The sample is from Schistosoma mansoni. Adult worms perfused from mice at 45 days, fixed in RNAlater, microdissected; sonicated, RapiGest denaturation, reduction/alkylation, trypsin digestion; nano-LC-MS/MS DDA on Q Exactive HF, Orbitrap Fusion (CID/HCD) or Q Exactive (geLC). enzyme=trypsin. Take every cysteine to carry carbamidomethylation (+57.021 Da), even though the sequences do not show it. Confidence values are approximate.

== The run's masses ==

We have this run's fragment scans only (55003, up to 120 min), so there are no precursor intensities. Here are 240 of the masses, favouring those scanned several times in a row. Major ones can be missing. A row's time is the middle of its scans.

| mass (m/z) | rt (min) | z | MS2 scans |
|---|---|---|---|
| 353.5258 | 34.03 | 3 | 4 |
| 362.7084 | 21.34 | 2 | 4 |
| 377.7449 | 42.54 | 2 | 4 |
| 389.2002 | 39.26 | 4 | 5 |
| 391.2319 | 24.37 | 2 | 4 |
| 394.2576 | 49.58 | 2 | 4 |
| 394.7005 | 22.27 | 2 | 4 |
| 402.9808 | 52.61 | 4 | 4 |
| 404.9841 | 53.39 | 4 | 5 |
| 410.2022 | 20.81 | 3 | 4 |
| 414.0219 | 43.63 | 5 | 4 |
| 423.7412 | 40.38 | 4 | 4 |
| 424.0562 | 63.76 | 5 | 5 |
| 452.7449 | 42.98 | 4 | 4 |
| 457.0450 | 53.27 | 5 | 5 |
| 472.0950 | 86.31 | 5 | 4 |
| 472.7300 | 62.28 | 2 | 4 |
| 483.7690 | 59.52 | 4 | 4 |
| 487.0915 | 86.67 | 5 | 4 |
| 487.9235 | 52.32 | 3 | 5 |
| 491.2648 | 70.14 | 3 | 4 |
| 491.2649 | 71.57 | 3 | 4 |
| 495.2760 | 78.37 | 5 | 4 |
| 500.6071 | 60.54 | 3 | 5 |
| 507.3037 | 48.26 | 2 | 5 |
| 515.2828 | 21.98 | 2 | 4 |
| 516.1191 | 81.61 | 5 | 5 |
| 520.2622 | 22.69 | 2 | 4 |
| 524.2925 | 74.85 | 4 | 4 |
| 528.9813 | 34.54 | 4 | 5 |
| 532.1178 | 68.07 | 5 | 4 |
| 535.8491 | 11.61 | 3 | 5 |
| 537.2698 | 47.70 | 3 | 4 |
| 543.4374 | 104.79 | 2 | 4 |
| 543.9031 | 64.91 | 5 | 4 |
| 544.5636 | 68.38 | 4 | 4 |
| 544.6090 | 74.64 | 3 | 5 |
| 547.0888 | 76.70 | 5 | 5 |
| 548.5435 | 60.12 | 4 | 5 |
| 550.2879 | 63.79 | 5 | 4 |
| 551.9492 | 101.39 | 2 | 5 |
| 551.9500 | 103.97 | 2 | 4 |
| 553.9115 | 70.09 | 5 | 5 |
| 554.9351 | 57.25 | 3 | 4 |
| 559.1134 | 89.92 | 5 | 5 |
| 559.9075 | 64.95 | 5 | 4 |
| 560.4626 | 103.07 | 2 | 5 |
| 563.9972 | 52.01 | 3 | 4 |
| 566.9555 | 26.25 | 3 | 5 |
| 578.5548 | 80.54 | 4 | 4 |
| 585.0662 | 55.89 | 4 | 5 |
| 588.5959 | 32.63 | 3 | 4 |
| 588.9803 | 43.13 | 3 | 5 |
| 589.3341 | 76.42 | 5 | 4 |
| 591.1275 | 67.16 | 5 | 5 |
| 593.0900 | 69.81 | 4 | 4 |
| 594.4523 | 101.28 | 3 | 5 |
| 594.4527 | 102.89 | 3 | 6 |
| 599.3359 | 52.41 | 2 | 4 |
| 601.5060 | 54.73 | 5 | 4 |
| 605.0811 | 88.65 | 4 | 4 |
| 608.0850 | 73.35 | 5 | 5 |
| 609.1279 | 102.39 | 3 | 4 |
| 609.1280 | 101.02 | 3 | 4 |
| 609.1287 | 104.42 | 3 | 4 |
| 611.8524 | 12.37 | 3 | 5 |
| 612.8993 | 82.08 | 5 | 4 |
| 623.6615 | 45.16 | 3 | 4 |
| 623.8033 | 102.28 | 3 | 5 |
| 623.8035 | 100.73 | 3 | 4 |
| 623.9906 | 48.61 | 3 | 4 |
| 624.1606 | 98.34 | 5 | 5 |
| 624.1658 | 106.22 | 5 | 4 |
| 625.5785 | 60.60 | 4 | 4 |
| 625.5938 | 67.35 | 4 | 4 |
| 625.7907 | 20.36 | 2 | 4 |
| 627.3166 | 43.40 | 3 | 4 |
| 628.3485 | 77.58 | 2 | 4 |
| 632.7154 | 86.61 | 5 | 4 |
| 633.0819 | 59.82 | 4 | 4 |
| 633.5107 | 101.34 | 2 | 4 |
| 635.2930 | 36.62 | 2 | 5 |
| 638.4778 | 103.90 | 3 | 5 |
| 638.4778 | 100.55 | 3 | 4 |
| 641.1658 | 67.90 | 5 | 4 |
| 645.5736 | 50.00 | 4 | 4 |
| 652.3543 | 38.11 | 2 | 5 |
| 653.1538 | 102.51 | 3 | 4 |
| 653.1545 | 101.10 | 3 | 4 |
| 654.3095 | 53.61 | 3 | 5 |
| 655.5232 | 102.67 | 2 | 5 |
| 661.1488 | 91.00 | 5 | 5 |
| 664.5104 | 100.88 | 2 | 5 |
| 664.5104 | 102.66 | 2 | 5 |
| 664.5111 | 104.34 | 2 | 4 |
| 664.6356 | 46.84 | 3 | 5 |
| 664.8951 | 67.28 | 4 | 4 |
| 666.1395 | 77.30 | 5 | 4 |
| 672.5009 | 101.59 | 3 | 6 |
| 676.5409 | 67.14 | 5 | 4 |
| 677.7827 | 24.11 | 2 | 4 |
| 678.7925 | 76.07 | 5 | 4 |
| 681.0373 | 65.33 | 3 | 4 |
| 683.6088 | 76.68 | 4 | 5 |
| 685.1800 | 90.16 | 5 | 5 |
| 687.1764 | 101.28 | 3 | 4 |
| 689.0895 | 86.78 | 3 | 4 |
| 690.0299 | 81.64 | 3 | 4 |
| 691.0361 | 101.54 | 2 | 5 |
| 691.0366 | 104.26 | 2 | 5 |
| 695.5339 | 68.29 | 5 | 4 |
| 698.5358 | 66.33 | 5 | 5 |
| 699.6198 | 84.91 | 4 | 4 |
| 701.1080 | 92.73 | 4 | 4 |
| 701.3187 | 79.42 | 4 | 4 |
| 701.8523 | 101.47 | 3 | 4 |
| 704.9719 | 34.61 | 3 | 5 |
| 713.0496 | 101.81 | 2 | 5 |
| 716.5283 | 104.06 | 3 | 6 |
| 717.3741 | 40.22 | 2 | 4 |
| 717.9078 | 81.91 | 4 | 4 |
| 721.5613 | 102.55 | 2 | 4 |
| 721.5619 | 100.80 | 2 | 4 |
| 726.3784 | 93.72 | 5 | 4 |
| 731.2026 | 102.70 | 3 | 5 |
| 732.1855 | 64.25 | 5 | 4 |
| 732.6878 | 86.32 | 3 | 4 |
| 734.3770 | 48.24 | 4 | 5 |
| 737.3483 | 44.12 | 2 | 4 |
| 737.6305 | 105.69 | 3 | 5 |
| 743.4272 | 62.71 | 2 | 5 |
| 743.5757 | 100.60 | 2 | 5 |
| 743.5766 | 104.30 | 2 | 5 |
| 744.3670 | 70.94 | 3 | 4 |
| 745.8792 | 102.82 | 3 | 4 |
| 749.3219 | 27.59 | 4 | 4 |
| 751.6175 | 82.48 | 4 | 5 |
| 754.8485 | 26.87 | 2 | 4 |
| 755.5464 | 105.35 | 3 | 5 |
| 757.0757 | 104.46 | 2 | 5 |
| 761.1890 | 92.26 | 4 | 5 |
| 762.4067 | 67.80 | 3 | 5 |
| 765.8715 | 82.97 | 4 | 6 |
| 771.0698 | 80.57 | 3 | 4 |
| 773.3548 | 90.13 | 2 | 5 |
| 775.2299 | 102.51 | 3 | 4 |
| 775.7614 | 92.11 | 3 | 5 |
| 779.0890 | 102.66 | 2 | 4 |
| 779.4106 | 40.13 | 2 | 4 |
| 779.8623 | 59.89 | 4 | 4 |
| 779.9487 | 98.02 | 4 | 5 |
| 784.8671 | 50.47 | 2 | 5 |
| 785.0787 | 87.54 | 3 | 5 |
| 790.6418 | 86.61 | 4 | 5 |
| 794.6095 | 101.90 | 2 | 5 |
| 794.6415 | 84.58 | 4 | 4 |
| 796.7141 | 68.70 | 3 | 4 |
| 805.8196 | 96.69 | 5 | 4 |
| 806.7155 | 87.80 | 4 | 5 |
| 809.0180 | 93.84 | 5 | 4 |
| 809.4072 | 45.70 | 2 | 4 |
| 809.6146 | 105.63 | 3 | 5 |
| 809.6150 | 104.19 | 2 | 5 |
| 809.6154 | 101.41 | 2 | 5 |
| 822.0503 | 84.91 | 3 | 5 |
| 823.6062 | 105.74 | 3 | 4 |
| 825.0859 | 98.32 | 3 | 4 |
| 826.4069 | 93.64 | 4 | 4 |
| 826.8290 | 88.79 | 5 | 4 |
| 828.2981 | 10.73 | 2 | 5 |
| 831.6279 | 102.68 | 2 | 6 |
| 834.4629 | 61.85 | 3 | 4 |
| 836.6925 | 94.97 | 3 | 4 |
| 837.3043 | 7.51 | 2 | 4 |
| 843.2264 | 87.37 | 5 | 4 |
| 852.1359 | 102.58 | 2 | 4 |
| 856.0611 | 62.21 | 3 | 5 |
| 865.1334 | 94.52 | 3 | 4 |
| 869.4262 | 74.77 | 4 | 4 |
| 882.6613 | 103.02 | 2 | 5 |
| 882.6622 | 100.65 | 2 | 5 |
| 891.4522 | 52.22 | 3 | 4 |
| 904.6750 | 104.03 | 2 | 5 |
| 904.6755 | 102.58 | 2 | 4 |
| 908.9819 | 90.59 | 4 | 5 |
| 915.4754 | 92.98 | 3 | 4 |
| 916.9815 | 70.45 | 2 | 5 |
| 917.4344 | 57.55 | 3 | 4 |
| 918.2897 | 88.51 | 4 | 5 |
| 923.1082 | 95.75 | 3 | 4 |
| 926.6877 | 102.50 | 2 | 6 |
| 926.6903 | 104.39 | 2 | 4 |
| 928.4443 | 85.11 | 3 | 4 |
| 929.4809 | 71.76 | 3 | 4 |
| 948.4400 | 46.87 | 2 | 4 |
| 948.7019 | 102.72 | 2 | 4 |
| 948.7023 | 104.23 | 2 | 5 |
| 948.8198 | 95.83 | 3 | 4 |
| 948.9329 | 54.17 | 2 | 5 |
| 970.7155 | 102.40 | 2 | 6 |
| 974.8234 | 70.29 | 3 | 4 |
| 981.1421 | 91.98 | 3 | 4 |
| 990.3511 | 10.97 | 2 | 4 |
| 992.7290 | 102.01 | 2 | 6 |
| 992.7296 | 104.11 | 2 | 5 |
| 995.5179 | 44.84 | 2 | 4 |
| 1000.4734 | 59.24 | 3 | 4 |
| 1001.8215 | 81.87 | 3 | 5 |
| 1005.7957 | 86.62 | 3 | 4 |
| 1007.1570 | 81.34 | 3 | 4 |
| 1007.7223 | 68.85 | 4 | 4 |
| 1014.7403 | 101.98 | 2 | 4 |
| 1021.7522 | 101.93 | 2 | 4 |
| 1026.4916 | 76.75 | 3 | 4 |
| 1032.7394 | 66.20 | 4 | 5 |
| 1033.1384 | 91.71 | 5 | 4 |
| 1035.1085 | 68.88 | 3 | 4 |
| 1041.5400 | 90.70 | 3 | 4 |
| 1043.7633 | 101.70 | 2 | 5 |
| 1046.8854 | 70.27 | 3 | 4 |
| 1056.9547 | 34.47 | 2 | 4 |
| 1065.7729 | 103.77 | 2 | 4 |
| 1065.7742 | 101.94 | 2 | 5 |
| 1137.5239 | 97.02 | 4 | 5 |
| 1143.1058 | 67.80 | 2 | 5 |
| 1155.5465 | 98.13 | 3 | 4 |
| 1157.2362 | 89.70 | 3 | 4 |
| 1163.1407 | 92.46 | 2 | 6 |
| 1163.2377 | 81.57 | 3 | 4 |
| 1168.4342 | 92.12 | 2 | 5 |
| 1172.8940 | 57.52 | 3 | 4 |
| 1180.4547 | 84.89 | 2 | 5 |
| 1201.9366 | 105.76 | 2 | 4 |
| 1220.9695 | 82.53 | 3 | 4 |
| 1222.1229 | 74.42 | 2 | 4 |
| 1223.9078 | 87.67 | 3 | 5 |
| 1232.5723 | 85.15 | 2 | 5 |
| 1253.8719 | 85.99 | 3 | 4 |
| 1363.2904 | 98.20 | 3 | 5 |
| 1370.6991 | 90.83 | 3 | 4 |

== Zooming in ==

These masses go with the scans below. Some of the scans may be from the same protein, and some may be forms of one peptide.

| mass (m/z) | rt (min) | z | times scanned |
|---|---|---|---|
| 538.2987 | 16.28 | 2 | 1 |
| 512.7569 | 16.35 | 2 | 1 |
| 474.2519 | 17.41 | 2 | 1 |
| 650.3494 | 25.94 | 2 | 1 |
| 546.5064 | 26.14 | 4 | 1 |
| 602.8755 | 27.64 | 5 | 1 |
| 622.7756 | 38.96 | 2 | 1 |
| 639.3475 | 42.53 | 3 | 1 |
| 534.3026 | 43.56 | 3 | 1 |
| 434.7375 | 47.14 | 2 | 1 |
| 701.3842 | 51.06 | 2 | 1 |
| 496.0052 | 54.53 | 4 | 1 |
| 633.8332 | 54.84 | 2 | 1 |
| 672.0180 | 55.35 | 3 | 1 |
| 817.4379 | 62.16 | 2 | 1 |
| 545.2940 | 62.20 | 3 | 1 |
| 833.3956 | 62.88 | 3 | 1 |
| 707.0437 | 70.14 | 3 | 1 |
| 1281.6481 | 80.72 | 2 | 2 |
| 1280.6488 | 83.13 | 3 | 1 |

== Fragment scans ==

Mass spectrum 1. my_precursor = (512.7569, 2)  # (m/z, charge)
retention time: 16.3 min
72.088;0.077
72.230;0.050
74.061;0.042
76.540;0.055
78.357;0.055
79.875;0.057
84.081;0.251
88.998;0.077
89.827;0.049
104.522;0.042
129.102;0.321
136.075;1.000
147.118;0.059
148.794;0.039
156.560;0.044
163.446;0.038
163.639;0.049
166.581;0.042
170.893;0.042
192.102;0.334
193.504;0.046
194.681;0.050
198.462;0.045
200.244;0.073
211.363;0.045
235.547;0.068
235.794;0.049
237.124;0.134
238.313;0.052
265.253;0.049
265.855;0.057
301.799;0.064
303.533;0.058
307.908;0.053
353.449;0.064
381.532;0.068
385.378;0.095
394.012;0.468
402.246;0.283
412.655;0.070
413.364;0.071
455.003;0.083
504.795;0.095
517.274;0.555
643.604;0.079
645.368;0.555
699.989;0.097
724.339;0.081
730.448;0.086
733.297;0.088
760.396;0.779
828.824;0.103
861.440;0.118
Best candidate: YTDKDNIR
Posterior probability: 99%
Source protein: FERM domain-containing protein (A0A5K4F9X8)
Marked peaks:
mz,ion
74.061,immonium T
84.081,immonium K-17
136.075,immonium Y
237.124,a2
402.246,y3
517.274,y4
645.368,y5
760.396,y6
861.440,y7

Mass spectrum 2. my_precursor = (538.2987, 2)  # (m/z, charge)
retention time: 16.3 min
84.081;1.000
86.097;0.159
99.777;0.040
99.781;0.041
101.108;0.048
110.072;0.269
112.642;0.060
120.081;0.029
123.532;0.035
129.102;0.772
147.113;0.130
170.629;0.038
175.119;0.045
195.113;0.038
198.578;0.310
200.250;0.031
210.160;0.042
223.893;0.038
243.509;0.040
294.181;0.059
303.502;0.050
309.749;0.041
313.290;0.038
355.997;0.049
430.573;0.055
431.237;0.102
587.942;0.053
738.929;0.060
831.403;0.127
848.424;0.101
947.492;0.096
Best candidate: KVQTSTHFK
Posterior probability: 99%
Source protein: vesicle-fusing ATPase (G4VPD0)
Marked peaks:
mz,ion
84.081,immonium K-17
101.108,a1
110.072,immonium H
120.081,immonium F
129.102,y1-18
147.113,y1
210.160,b2-18
294.181,y2
431.237,y3
831.403,y7-17
848.424,y7
947.492,y8

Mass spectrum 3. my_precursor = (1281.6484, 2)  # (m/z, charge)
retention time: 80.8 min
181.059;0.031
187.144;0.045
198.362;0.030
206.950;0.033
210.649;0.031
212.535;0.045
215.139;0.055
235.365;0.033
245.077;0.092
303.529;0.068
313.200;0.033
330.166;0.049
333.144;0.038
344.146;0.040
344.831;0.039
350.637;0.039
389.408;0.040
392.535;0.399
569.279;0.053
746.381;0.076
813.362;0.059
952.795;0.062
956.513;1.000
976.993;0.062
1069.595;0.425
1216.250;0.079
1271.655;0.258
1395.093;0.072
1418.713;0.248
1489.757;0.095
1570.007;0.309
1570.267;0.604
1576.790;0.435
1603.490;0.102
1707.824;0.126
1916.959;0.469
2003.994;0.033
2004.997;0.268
Best candidate: TLDEVSPLMSAFSDIPINTNIER
Posterior probability: 99%
Source protein: FERM domain-containing protein (A0A5K4F9X8)
Marked peaks:
mz,ion
187.144,a2
215.139,b2
245.077,internal DE
330.166,b3
344.146,internal DEV
746.381,y6
956.513,y8
1069.595,y9
1271.655,y11
1418.713,y12
1489.757,y13
1576.790,y14
1707.824,y15
2004.997,y18

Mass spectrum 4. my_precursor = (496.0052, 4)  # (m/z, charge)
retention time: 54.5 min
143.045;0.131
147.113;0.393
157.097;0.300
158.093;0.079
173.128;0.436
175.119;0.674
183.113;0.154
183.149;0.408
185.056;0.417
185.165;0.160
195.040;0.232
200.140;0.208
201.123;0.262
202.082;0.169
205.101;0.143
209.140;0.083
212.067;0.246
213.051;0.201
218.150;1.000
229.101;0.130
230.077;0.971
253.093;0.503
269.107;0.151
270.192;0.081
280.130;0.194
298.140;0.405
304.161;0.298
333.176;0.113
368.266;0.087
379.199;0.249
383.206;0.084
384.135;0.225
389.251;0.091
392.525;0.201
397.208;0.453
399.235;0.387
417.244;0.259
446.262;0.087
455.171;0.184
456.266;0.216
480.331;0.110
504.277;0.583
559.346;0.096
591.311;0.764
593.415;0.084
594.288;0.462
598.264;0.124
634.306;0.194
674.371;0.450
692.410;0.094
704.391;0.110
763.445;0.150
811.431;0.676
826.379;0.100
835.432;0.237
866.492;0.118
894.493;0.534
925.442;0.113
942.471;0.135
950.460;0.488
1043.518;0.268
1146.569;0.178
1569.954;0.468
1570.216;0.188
Best candidate: LREPPVAMHDMLSSLER
Posterior probability: 99%
Source protein: vesicle-fusing ATPase (G4VPD0)
Marked peaks:
mz,ion
158.093,y1-17
175.119,y1
270.192,b2
304.161,y2
383.206,internal REP
384.135,internal MHD
399.235,b3
417.244,y3
455.171,internal AMHD
504.277,y4
591.311,y5
692.410,b6
704.391,y6
763.445,b7
835.432,y7
866.492,a8
894.493,b8
950.460,y8
1146.569,b10

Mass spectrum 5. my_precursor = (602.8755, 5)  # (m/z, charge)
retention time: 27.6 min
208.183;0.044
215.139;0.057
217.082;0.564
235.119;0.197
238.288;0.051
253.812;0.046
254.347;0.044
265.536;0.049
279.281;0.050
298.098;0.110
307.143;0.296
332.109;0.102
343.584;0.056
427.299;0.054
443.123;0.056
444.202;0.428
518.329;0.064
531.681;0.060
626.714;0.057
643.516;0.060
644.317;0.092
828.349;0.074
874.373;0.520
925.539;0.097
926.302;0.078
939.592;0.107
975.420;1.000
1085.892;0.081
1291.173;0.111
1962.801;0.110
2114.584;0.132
Best candidate: TDDPENRDSEKVPHSNTITDDSIHCK
Posterior probability: 90%
Source protein: FERM domain-containing protein (A0A5K4F9X8)
Marked peaks:
mz,ion
215.139,internal TI
217.082,b2
235.119,internal PH
298.098,internal HC
307.143,y2
332.109,b3
444.202,y3
644.317,y5
828.349,b7
874.373,y7
975.420,y8

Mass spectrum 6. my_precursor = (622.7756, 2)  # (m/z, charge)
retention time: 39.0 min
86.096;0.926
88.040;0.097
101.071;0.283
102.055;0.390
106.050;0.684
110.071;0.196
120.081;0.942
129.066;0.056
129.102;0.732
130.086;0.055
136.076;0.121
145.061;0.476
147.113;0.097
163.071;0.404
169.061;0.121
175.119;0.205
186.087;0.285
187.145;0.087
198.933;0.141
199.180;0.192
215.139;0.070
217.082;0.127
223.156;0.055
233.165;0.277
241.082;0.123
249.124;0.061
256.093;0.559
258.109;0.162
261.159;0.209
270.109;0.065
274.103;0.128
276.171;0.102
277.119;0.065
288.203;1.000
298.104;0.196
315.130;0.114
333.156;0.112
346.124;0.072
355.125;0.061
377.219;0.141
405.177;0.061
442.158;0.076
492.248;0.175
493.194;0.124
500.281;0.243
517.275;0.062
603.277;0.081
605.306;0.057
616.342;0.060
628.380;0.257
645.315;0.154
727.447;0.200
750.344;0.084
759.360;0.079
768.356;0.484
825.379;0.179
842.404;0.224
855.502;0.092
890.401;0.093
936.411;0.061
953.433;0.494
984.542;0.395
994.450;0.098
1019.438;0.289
Best candidate: KFTDEFGQEGS
Posterior probability: 99%
Source protein: vesicle-fusing ATPase (G4VPD0)
Marked peaks:
mz,ion
88.040,y1-18
101.071,immonium Q
102.055,immonium E
106.050,y1
120.081,immonium F
145.061,y2-18
163.071,y2
274.103,y3-18
276.171,b2
315.130,internal GQE
333.156,internal FGQ
346.124,internal TDE
377.219,b3
492.248,b4
493.194,internal FTDE
603.277,b5-18
750.344,b6-18
768.356,b6
825.379,b7
936.411,b8-17
953.433,b8
Probably co-isolated: IIEMNPNQMR (2+), giving y1 175.119, y5 645.315, y6 759.360, y7 890.401, y8 1019.438

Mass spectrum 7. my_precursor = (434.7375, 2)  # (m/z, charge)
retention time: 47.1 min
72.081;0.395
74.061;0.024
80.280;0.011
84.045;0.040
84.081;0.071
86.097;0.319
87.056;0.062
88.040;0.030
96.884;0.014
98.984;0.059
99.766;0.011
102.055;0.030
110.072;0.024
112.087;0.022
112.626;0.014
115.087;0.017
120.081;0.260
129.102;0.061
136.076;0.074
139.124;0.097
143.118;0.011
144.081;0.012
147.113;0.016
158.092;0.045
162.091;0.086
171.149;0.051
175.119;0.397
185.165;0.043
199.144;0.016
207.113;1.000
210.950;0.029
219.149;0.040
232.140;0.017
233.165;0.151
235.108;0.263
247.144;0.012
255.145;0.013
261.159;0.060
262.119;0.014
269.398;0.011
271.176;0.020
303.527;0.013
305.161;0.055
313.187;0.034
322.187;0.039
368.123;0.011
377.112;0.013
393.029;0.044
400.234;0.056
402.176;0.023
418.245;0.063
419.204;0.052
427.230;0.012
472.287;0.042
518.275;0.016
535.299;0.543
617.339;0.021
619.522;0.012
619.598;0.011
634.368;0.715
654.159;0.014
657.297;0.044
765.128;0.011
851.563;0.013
Best candidate: SFVVNFR
Posterior probability: 98%
Source protein: FERM domain-containing protein (A0A5K4F9X8)
Marked peaks:
mz,ion
72.081,immonium V
87.056,immonium N
112.087,immonium R-17
120.081,immonium F
158.092,y1-17
171.149,internal VV-28
175.119,y1
199.144,internal VV
207.113,a2
219.149,internal FV-28
235.108,b2
247.144,internal FV
262.119,internal NF
305.161,y2-17
313.187,internal VVN
322.187,y2
419.204,y3-17
518.275,y4-17
535.299,y4
617.339,y5-17
634.368,y5

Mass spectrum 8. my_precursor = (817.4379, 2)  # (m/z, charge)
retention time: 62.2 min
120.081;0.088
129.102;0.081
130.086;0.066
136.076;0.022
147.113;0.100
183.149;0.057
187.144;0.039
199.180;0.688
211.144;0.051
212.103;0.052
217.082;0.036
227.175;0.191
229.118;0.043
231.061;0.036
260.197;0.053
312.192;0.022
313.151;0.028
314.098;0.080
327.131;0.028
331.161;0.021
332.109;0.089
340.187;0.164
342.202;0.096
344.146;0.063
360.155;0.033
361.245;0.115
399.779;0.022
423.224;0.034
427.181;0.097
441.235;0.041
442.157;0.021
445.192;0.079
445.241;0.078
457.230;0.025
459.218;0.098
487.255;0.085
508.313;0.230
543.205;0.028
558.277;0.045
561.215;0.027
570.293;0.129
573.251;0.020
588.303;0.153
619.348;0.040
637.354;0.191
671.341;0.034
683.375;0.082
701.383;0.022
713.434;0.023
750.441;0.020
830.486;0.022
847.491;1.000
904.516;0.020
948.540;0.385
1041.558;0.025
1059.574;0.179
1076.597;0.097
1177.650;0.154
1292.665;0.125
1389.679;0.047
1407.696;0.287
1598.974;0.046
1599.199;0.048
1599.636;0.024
Best candidate: LLDDTQTPIEFTIK
Posterior probability: 99%
Source protein: FERM domain-containing protein (A0A5K4F9X8)
Marked peaks:
mz,ion
120.081,immonium F
129.102,y1-18
130.086,y1-17
147.113,y1
183.149,internal PI-28
199.180,a2
211.144,internal PI
217.082,internal DT
227.175,b2
229.118,internal LD
231.061,internal DD
260.197,y2
312.192,internal TPI
313.151,internal TQT-18
314.098,internal DDT-18
331.161,internal TQT
332.109,internal DDT
340.187,internal PIE
342.202,b3
344.146,internal LDD
361.245,y3
441.235,internal TPIE
445.192,internal LDDT
457.230,b4
487.255,internal PIEF
508.313,y4
558.277,b5
588.303,internal PIEFT
619.348,y5-18
637.354,y5
701.383,internal PIEFTI
750.441,y6
847.491,y7
948.540,y8
1059.574,y9-17
1076.597,y9
1177.650,y10
1292.665,y11
1389.679,y12-18
1407.696,y12

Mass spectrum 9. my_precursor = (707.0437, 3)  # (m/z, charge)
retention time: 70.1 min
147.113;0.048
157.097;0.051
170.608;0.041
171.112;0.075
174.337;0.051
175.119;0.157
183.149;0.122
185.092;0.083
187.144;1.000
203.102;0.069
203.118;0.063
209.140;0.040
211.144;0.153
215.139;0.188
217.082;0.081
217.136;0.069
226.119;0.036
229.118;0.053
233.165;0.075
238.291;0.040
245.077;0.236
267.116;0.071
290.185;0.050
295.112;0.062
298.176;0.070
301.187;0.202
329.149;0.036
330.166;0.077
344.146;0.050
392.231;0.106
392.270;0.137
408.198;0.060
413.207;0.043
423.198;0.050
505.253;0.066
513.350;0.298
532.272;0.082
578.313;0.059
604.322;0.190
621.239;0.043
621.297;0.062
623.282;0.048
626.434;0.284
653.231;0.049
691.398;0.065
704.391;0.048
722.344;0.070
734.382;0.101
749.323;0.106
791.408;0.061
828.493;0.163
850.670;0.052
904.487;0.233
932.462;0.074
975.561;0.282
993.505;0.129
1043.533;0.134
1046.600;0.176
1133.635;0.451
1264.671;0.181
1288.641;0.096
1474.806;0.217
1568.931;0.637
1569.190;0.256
Best candidate: TLDEVSPLMSAFSDIPIKR
Posterior probability: 99%
Source protein: a variant or close relative of FERM domain-containing protein (A0A5K4F9X8)
Marked peaks:
mz,ion
157.097,internal SP-28
175.119,y1
183.149,internal PL-28
185.092,internal SP
187.144,a2
211.144,internal PL
215.139,b2
217.082,internal DE-28
229.118,internal LD
245.077,internal DE
298.176,internal SPL
330.166,b3
344.146,internal DEV
513.350,y4
626.434,y5
828.493,y7
975.561,y8
1046.600,y9
1133.635,y10
1264.671,y11
1474.806,y13

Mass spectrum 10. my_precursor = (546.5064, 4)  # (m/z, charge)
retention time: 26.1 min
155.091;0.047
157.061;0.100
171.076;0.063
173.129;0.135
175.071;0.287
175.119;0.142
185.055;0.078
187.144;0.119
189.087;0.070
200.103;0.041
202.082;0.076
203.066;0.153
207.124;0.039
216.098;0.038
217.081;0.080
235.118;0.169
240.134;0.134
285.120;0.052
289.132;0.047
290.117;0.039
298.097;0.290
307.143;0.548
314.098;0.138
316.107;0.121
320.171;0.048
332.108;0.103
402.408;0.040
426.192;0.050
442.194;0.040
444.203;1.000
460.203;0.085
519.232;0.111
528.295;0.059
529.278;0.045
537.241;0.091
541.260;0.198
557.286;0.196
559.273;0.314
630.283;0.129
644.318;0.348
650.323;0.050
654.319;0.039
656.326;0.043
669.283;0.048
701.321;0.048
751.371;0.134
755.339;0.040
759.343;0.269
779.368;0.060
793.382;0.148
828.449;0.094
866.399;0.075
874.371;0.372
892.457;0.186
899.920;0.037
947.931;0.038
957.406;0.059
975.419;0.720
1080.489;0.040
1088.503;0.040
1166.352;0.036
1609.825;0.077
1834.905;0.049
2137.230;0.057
Compared with scan 5, this peptide measures about 827.34 Da lighter. Recurring here: scan 5's y2, y3, y5, y7 and y8.
Best candidate: DSEKVPHSNTITDDSIHCK
Posterior probability: 99%
Source protein: FERM domain-containing protein (A0A5K4F9X8)
Marked peaks:
mz,ion
175.071,a2
185.055,b2-18
189.087,internal SE-28
202.082,internal SN
203.066,b2
207.124,internal PH-28
216.098,internal NT
217.081,internal SE
235.118,internal PH
289.132,y2-18
290.117,y2-17
298.097,internal HC
307.143,y2
314.098,b3-18
332.108,b3
426.192,y3-18
442.194,b4-18
444.203,y3
460.203,b4
537.241,internal PHSNT
541.260,b5-18
557.286,y4
559.273,b5
644.318,y5
650.323,internal PHSNTI
656.326,b6
755.339,y13-18(2+)
759.343,y6
793.382,b7
874.371,y7
957.406,y8-18
975.419,y8
1088.503,y9

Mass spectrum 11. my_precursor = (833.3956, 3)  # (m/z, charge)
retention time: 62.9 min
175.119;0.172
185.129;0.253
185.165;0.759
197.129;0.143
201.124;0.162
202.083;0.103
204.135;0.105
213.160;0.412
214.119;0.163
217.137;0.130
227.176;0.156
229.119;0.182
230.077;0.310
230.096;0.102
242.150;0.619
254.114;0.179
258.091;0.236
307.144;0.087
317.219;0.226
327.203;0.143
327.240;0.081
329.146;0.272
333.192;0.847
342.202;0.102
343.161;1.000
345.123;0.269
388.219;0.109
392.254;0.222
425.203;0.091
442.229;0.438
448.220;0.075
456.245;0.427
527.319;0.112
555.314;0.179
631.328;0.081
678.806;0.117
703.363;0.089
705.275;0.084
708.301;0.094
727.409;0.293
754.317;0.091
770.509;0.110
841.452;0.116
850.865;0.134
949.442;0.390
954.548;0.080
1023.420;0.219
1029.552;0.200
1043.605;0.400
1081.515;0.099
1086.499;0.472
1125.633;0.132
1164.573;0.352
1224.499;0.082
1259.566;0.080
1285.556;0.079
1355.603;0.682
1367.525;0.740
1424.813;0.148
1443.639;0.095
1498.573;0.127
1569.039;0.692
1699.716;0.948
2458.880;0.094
Best candidate: IVNDLLMPCSPGDHGAIEMDWK
Posterior probability: 90%
Source protein: vesicle-fusing ATPase (G4VPD0)
Marked peaks:
mz,ion
185.165,a2
213.160,b2
242.150,internal GAI
327.203,b3
329.146,internal VND
333.192,y2
342.202,internal DLL
343.161,internal NDL
345.123,internal PCS
425.203,b4-17
442.229,b4
448.220,y3
456.245,internal NDLL
527.319,a5
555.314,b5
708.301,y5
949.442,y8
1086.499,y9
1355.603,y12
1699.716,y15

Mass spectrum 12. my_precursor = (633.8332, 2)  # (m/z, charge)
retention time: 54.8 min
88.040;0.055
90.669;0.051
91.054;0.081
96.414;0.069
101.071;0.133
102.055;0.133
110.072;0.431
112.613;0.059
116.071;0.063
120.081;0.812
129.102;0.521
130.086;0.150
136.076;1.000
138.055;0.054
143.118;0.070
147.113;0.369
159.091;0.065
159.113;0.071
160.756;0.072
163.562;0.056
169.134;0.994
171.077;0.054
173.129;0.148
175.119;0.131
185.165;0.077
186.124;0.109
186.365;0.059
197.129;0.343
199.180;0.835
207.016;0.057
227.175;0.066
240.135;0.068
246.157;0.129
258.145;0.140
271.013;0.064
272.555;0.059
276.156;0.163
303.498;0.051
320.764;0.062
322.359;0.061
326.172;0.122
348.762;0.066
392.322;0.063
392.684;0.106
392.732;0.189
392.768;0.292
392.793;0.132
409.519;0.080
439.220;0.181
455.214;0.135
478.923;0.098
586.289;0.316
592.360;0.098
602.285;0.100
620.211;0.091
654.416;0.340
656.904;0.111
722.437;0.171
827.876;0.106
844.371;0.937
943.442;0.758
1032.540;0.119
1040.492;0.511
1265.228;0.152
Best candidate: LIPVEEFYEK
Posterior probability: 99%
Source protein: Putative fms interacting protein (G4V9P7)
Marked peaks:
mz,ion
102.055,immonium E
120.081,immonium F
129.102,y1-18
130.086,y1-17
136.076,immonium Y
147.113,y1
169.134,internal PV-28
197.129,internal PV
199.180,a2
227.175,b2
258.145,y2-18
276.156,y2
326.172,internal PVE
439.220,y3
455.214,internal PVEE
586.289,y4
602.285,internal PVEEF
844.371,y6
943.442,y7
1040.492,y8

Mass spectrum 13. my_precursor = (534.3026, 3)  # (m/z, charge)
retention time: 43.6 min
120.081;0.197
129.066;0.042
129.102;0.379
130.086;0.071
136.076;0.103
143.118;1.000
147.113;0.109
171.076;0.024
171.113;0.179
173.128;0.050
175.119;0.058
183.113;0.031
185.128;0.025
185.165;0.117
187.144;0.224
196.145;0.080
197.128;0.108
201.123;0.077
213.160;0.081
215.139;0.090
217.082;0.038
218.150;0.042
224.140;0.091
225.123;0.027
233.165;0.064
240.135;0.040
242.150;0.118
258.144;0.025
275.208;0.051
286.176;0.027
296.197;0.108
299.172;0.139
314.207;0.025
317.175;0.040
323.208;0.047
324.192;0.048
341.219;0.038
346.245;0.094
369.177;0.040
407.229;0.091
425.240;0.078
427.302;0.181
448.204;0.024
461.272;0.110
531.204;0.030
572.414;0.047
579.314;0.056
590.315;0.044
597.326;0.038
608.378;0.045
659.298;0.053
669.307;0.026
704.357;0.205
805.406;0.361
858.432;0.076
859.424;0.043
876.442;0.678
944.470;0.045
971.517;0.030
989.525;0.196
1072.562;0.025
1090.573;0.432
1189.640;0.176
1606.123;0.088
Best candidate: GIQLVTLATNEDKAK
Posterior probability: 99%
Source protein: vesicle-fusing ATPase (G4VPD0)
Marked peaks:
mz,ion
129.102,y1-18
130.086,y1-17
143.118,a2
147.113,y1
171.113,b2
185.128,internal LA
185.165,internal LV-28
187.144,internal TL-28
197.128,internal TL-18
201.123,y2-17
213.160,internal LV
215.139,internal TL
218.150,y2
242.150,internal IQ
286.176,internal TLA
296.197,internal LVT-18
299.172,b3
314.207,internal LVT
341.219,internal QLV
346.245,y3
461.272,y4
590.315,y5
704.357,y6
805.406,y7
858.432,y8-18
859.424,y8-17
876.442,y8
971.517,y9-18
989.525,y9
1072.562,y10-18
1090.573,y10
1189.640,y11

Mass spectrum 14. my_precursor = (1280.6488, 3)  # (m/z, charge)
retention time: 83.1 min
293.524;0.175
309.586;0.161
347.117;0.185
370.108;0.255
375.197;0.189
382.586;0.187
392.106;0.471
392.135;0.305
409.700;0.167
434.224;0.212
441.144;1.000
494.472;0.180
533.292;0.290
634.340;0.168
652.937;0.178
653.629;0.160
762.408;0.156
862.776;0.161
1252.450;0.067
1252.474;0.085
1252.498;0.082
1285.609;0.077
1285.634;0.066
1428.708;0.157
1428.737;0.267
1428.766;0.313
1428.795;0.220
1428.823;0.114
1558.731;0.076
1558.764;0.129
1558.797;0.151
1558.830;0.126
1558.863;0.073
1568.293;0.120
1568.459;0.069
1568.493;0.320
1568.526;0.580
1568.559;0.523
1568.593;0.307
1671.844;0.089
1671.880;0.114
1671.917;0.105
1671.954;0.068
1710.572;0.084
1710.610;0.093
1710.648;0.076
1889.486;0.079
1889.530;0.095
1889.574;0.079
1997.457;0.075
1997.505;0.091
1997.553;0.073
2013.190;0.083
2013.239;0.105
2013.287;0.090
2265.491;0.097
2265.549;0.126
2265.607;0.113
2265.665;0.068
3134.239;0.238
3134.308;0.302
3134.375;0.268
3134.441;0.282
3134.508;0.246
Best candidate: LN[+0.9840]NADGDEKDLVIQAAVESWIEPTQIVQQTVSAEK
Posterior probability: 30%
Runners-up: LNN[+0.9840]ADGDEKDLVIQAAVESWIEPTQIVQQTVSAEK 15%
Source protein: FERM domain-containing protein (A0A5K4F9X8), if the peptide is right
Marked peaks, taking the likeliest candidate:
mz,ion
434.224,y4
533.292,y5
634.340,y6
1428.766,y13

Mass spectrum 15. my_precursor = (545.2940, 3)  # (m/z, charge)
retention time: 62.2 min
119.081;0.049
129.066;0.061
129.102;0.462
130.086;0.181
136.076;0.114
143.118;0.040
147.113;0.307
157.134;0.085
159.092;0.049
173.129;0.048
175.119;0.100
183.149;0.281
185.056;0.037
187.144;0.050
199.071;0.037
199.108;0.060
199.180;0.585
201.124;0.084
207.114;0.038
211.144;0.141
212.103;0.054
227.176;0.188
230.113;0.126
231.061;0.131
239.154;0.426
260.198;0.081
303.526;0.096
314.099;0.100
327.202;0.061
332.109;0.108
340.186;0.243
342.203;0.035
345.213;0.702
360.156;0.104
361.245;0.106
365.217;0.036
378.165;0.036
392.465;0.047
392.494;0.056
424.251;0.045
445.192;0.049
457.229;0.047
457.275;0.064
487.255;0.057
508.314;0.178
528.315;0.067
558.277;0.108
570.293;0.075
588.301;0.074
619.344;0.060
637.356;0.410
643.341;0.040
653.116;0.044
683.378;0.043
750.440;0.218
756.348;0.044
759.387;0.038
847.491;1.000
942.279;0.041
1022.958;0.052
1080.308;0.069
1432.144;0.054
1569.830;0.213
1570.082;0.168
Same neutral mass as scan 8, at another charge and at about the same time. The peaks in common include scan 8's b5, y1, y2, y3, y4, y5, y6 and y7.
Best candidate: LLDDTQTPIEFTIK
Posterior probability: 99%
Source protein: FERM domain-containing protein (A0A5K4F9X8)
Marked peaks:
mz,ion
129.102,y1-18
130.086,y1-17
147.113,y1
183.149,internal PI-28
199.108,internal TP
199.180,a2
211.144,internal PI
212.103,internal TQ-18
227.176,b2
230.113,internal TQ
231.061,internal DD
260.198,y2
314.099,internal DDT-18
332.109,internal DDT
340.186,internal PIE
342.203,b3
360.156,internal EFT-18
361.245,y3
378.165,internal EFT
424.251,y7(2+)
445.192,internal LDDT
457.229,b4
487.255,internal PIEF
508.314,y4
558.277,b5
588.301,internal PIEFT
619.344,y5-18
637.356,y5
750.440,y6
847.491,y7

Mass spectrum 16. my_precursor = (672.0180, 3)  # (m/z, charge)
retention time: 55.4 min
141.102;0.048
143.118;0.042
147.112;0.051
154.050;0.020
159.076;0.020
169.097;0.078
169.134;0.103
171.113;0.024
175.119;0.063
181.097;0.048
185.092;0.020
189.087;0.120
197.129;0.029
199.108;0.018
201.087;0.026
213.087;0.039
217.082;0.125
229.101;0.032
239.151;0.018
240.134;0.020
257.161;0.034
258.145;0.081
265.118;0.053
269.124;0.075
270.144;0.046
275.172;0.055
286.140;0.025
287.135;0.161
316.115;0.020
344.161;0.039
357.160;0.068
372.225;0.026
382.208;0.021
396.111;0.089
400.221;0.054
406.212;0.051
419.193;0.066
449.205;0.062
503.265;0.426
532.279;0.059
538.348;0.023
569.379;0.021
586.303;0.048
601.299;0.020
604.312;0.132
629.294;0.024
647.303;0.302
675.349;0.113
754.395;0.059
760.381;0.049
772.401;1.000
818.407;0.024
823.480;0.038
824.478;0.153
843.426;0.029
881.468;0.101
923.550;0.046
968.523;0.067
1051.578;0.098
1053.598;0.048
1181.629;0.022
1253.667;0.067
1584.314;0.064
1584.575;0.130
Best candidate: ASQLPTYGIDPVPATPMQK
Posterior probability: 99%
Source protein: FERM domain-containing protein (A0A5K4F9X8)
Marked peaks:
mz,ion
141.102,internal PA-28
143.118,internal GI-28
147.112,y1
159.076,b2
169.097,internal PA
169.134,internal PV-28
171.113,internal GI
181.097,internal PT-18
185.092,internal DP-28
197.129,internal PV
199.108,internal PT
213.087,internal DP
229.101,internal PM
257.161,y2-18
258.145,y2-17
265.118,internal TY
269.124,b3-18
270.144,internal PAT
275.172,y2
286.140,internal GID
287.135,b3
357.160,internal PMQ
372.225,a4
382.208,b4-18
400.221,b4
406.212,y3
419.193,internal PTYG
449.205,internal YGID
503.265,y4
532.279,internal PTYGI
586.303,y5-18
604.312,y5
647.303,internal PTYGID
675.349,y6
754.395,y7-18
772.401,y7
818.407,b8
968.523,y9
1253.667,y12

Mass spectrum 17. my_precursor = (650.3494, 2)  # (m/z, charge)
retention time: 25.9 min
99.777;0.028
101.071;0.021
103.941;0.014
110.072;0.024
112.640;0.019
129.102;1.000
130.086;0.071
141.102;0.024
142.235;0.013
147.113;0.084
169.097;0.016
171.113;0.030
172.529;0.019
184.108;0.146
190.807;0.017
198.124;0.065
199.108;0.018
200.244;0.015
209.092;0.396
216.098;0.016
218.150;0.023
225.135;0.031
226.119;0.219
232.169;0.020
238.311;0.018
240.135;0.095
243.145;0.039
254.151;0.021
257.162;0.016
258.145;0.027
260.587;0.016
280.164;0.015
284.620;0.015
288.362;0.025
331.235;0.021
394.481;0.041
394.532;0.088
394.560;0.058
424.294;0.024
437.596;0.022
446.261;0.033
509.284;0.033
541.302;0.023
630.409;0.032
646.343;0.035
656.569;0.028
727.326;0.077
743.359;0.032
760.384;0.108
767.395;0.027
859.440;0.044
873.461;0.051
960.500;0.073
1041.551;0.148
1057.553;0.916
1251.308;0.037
Best candidate: NKPTVNAEDLAK
Posterior probability: 99%
Source protein: vesicle-fusing ATPase (G4VPD0)
Marked peaks:
mz,ion
129.102,y1-18
130.086,y1-17
147.113,y1
218.150,y2
225.135,b2-18
226.119,b2-17
243.145,b2
331.235,y3
446.261,y4
646.343,y6
743.359,y7-17
760.384,y7
960.500,y9
1057.553,y10

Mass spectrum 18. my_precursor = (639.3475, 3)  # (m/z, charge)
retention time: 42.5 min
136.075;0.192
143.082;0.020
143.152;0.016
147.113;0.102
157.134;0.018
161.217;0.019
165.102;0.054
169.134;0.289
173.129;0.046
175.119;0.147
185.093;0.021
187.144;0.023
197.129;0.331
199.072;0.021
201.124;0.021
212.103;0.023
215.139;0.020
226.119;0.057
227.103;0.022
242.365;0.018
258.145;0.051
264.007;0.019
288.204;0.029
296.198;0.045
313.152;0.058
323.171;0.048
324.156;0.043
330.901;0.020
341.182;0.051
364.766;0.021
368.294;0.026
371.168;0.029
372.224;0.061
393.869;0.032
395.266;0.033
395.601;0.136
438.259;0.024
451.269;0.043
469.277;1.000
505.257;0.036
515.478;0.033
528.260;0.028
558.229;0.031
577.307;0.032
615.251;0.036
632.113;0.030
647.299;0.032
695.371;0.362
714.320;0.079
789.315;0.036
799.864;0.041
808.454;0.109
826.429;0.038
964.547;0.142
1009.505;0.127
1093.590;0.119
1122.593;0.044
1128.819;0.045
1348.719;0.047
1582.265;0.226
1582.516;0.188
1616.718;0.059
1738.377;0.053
Best candidate: VPVVYQHEGVLPEPPQK
Posterior probability: 99%
Source protein: Abl-binding protein-related (A0A3Q0KIR9)
Marked peaks:
mz,ion
136.075,immonium Y
147.113,y1
169.134,a2
197.129,b2
226.119,internal PQ
227.103,internal PE
258.145,y2-17
296.198,b3
323.171,internal PPQ
324.156,internal PEP
372.224,y3
395.266,b4
451.269,y4-18
469.277,y4
505.257,b9(2+)
528.260,internal VYQH
558.229,internal YQHE
695.371,y6
808.454,y7
964.547,y9
1009.505,b9
1093.590,y10

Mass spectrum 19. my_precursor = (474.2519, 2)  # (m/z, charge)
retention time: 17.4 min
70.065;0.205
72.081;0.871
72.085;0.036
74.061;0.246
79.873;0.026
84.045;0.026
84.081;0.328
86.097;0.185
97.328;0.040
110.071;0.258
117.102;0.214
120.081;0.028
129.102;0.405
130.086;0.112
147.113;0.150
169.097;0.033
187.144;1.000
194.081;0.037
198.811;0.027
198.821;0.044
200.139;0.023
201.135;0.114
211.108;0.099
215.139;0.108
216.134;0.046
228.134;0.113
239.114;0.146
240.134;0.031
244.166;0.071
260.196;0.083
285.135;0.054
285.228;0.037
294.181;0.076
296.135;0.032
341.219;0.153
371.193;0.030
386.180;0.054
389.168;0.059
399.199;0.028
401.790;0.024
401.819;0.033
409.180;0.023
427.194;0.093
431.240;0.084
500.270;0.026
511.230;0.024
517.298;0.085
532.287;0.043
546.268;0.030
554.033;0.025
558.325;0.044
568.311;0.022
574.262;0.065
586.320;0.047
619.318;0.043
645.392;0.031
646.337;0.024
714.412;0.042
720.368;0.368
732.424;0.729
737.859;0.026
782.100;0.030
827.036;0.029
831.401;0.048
Relative to scan 2, the neutral mass is about 128.09 Da lighter. Shared peaks include that scan's y1, y2 and y3.
Best candidate: VQTSTHFK
Posterior probability: 99%
Source protein: vesicle-fusing ATPase (G4VPD0)
Marked peaks:
mz,ion
72.081,immonium V
74.061,immonium T
84.045,immonium Q-17
84.081,immonium K-17
110.071,immonium H
120.081,immonium F
129.102,y1-18
130.086,y1-17
147.113,y1
200.139,a2
211.108,b2-17
228.134,b2
294.181,y2
386.180,internal THF
427.194,internal TSTH
431.240,y3
532.287,y4
619.318,y5
720.368,y6
831.401,y7-17

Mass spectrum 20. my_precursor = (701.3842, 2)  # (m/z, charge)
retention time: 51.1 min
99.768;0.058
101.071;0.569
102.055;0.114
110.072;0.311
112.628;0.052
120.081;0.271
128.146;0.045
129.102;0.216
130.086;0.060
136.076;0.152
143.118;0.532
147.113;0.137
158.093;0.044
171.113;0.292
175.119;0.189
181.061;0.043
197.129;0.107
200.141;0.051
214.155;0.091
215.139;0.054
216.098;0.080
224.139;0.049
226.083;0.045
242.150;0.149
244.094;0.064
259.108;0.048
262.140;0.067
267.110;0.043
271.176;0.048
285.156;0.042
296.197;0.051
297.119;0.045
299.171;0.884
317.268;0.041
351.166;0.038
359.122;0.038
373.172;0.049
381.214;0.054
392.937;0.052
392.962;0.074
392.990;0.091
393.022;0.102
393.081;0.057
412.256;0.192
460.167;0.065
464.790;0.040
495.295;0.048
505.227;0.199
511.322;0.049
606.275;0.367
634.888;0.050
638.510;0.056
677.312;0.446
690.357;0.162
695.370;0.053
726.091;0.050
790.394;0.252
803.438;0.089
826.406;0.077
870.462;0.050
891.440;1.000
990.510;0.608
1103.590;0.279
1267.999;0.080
Relative to scan 13, the neutral mass is about 199.13 Da lighter. Shared peaks include that scan's b2, b3 and y1. Moved by the same mass: scan 13's y4 to 262.140 (y2 here), y6 to 505.227 (y4 here), y7 to 606.275 (y5 here), y8 to 677.312 (y6 here), y9 to 790.394 (y7 here).
Best candidate: GIQLVTLATNEDK
Posterior probability: 99%
Source protein: vesicle-fusing ATPase (G4VPD0)
Marked peaks:
mz,ion
101.071,immonium Q
102.055,immonium E
129.102,y1-18
130.086,y1-17
143.118,a2
147.113,y1
171.113,b2
197.129,internal TL-18
214.155,internal IQ-28
215.139,internal TL
216.098,internal TN
226.083,internal NE-18
242.150,internal IQ
244.094,internal NE
262.140,y2
271.176,a3
299.171,b3
359.122,internal NED
373.172,y3-18
412.256,b4
460.167,internal TNED
505.227,y4
511.322,b5
606.275,y5
677.312,y6
790.394,y7
891.440,y8
990.510,y9
1103.590,y10

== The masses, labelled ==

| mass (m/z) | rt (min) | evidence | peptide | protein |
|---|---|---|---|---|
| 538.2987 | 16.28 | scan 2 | KVQTSTHFK | vesicle-fusing ATPase (G4VPD0) |
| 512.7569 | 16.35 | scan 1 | YTDKDNIR | FERM domain-containing protein (A0A5K4F9X8) |
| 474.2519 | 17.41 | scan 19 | VQTSTHFK | vesicle-fusing ATPase (G4VPD0) |
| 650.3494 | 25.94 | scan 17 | NKPTVNAEDLAK | vesicle-fusing ATPase (G4VPD0) |
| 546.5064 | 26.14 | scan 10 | DSEKVPHSNTITDDSIHCK | FERM domain-containing protein (A0A5K4F9X8) |
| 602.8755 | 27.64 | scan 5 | TDDPENRDSEKVPHSNTITDDSIHCK | FERM domain-containing protein (A0A5K4F9X8) |
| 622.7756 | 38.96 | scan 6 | KFTDEFGQEGS | vesicle-fusing ATPase (G4VPD0) |
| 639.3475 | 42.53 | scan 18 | VPVVYQHEGVLPEPPQK | Abl-binding protein-related (A0A3Q0KIR9) |
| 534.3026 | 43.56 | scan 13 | GIQLVTLATNEDKAK | vesicle-fusing ATPase (G4VPD0) |
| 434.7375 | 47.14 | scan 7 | SFVVNFR | FERM domain-containing protein (A0A5K4F9X8) |
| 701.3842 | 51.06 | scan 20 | GIQLVTLATNEDK | vesicle-fusing ATPase (G4VPD0) |
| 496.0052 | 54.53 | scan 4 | LREPPVAMHDMLSSLER | vesicle-fusing ATPase (G4VPD0) |
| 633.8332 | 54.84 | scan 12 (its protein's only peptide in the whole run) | LIPVEEFYEK | Putative fms interacting protein (G4V9P7) (rests on one peptide) |
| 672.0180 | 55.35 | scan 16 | ASQLPTYGIDPVPATPMQK | FERM domain-containing protein (A0A5K4F9X8) |
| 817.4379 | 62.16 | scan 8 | LLDDTQTPIEFTIK | FERM domain-containing protein (A0A5K4F9X8) |
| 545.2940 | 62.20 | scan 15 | LLDDTQTPIEFTIK | FERM domain-containing protein (A0A5K4F9X8) |
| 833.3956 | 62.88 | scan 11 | IVNDLLMPCSPGDHGAIEMDWK | vesicle-fusing ATPase (G4VPD0) |
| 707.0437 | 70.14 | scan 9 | TLDEVSPLMSAFSDIPIKR | a variant or close relative of FERM domain-containing protein (A0A5K4F9X8) |
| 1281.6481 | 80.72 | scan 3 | TLDEVSPLMSAFSDIPINTNIER | FERM domain-containing protein (A0A5K4F9X8) |
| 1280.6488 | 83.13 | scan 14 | LN[+0.9840]NADGDEKDLVIQAAVESWIEPTQIVQQTVSAEK (only a guess) | FERM domain-containing protein (A0A5K4F9X8), if the peptide is right |

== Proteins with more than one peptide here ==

- Scans 1, 3, 5, 7, 8, 9, 10, 15 and 16: 8 peptides of FERM domain-containing protein (A0A5K4F9X8) or of its close relatives. Scan 14 may belong here too.
- Scans 2, 4, 6, 11, 13, 17, 19 and 20: 8 peptides of vesicle-fusing ATPase (G4VPD0). These scans cover residues 6-20, 343-351, 364-385, 392-420 and 423-433 of its 433 residues.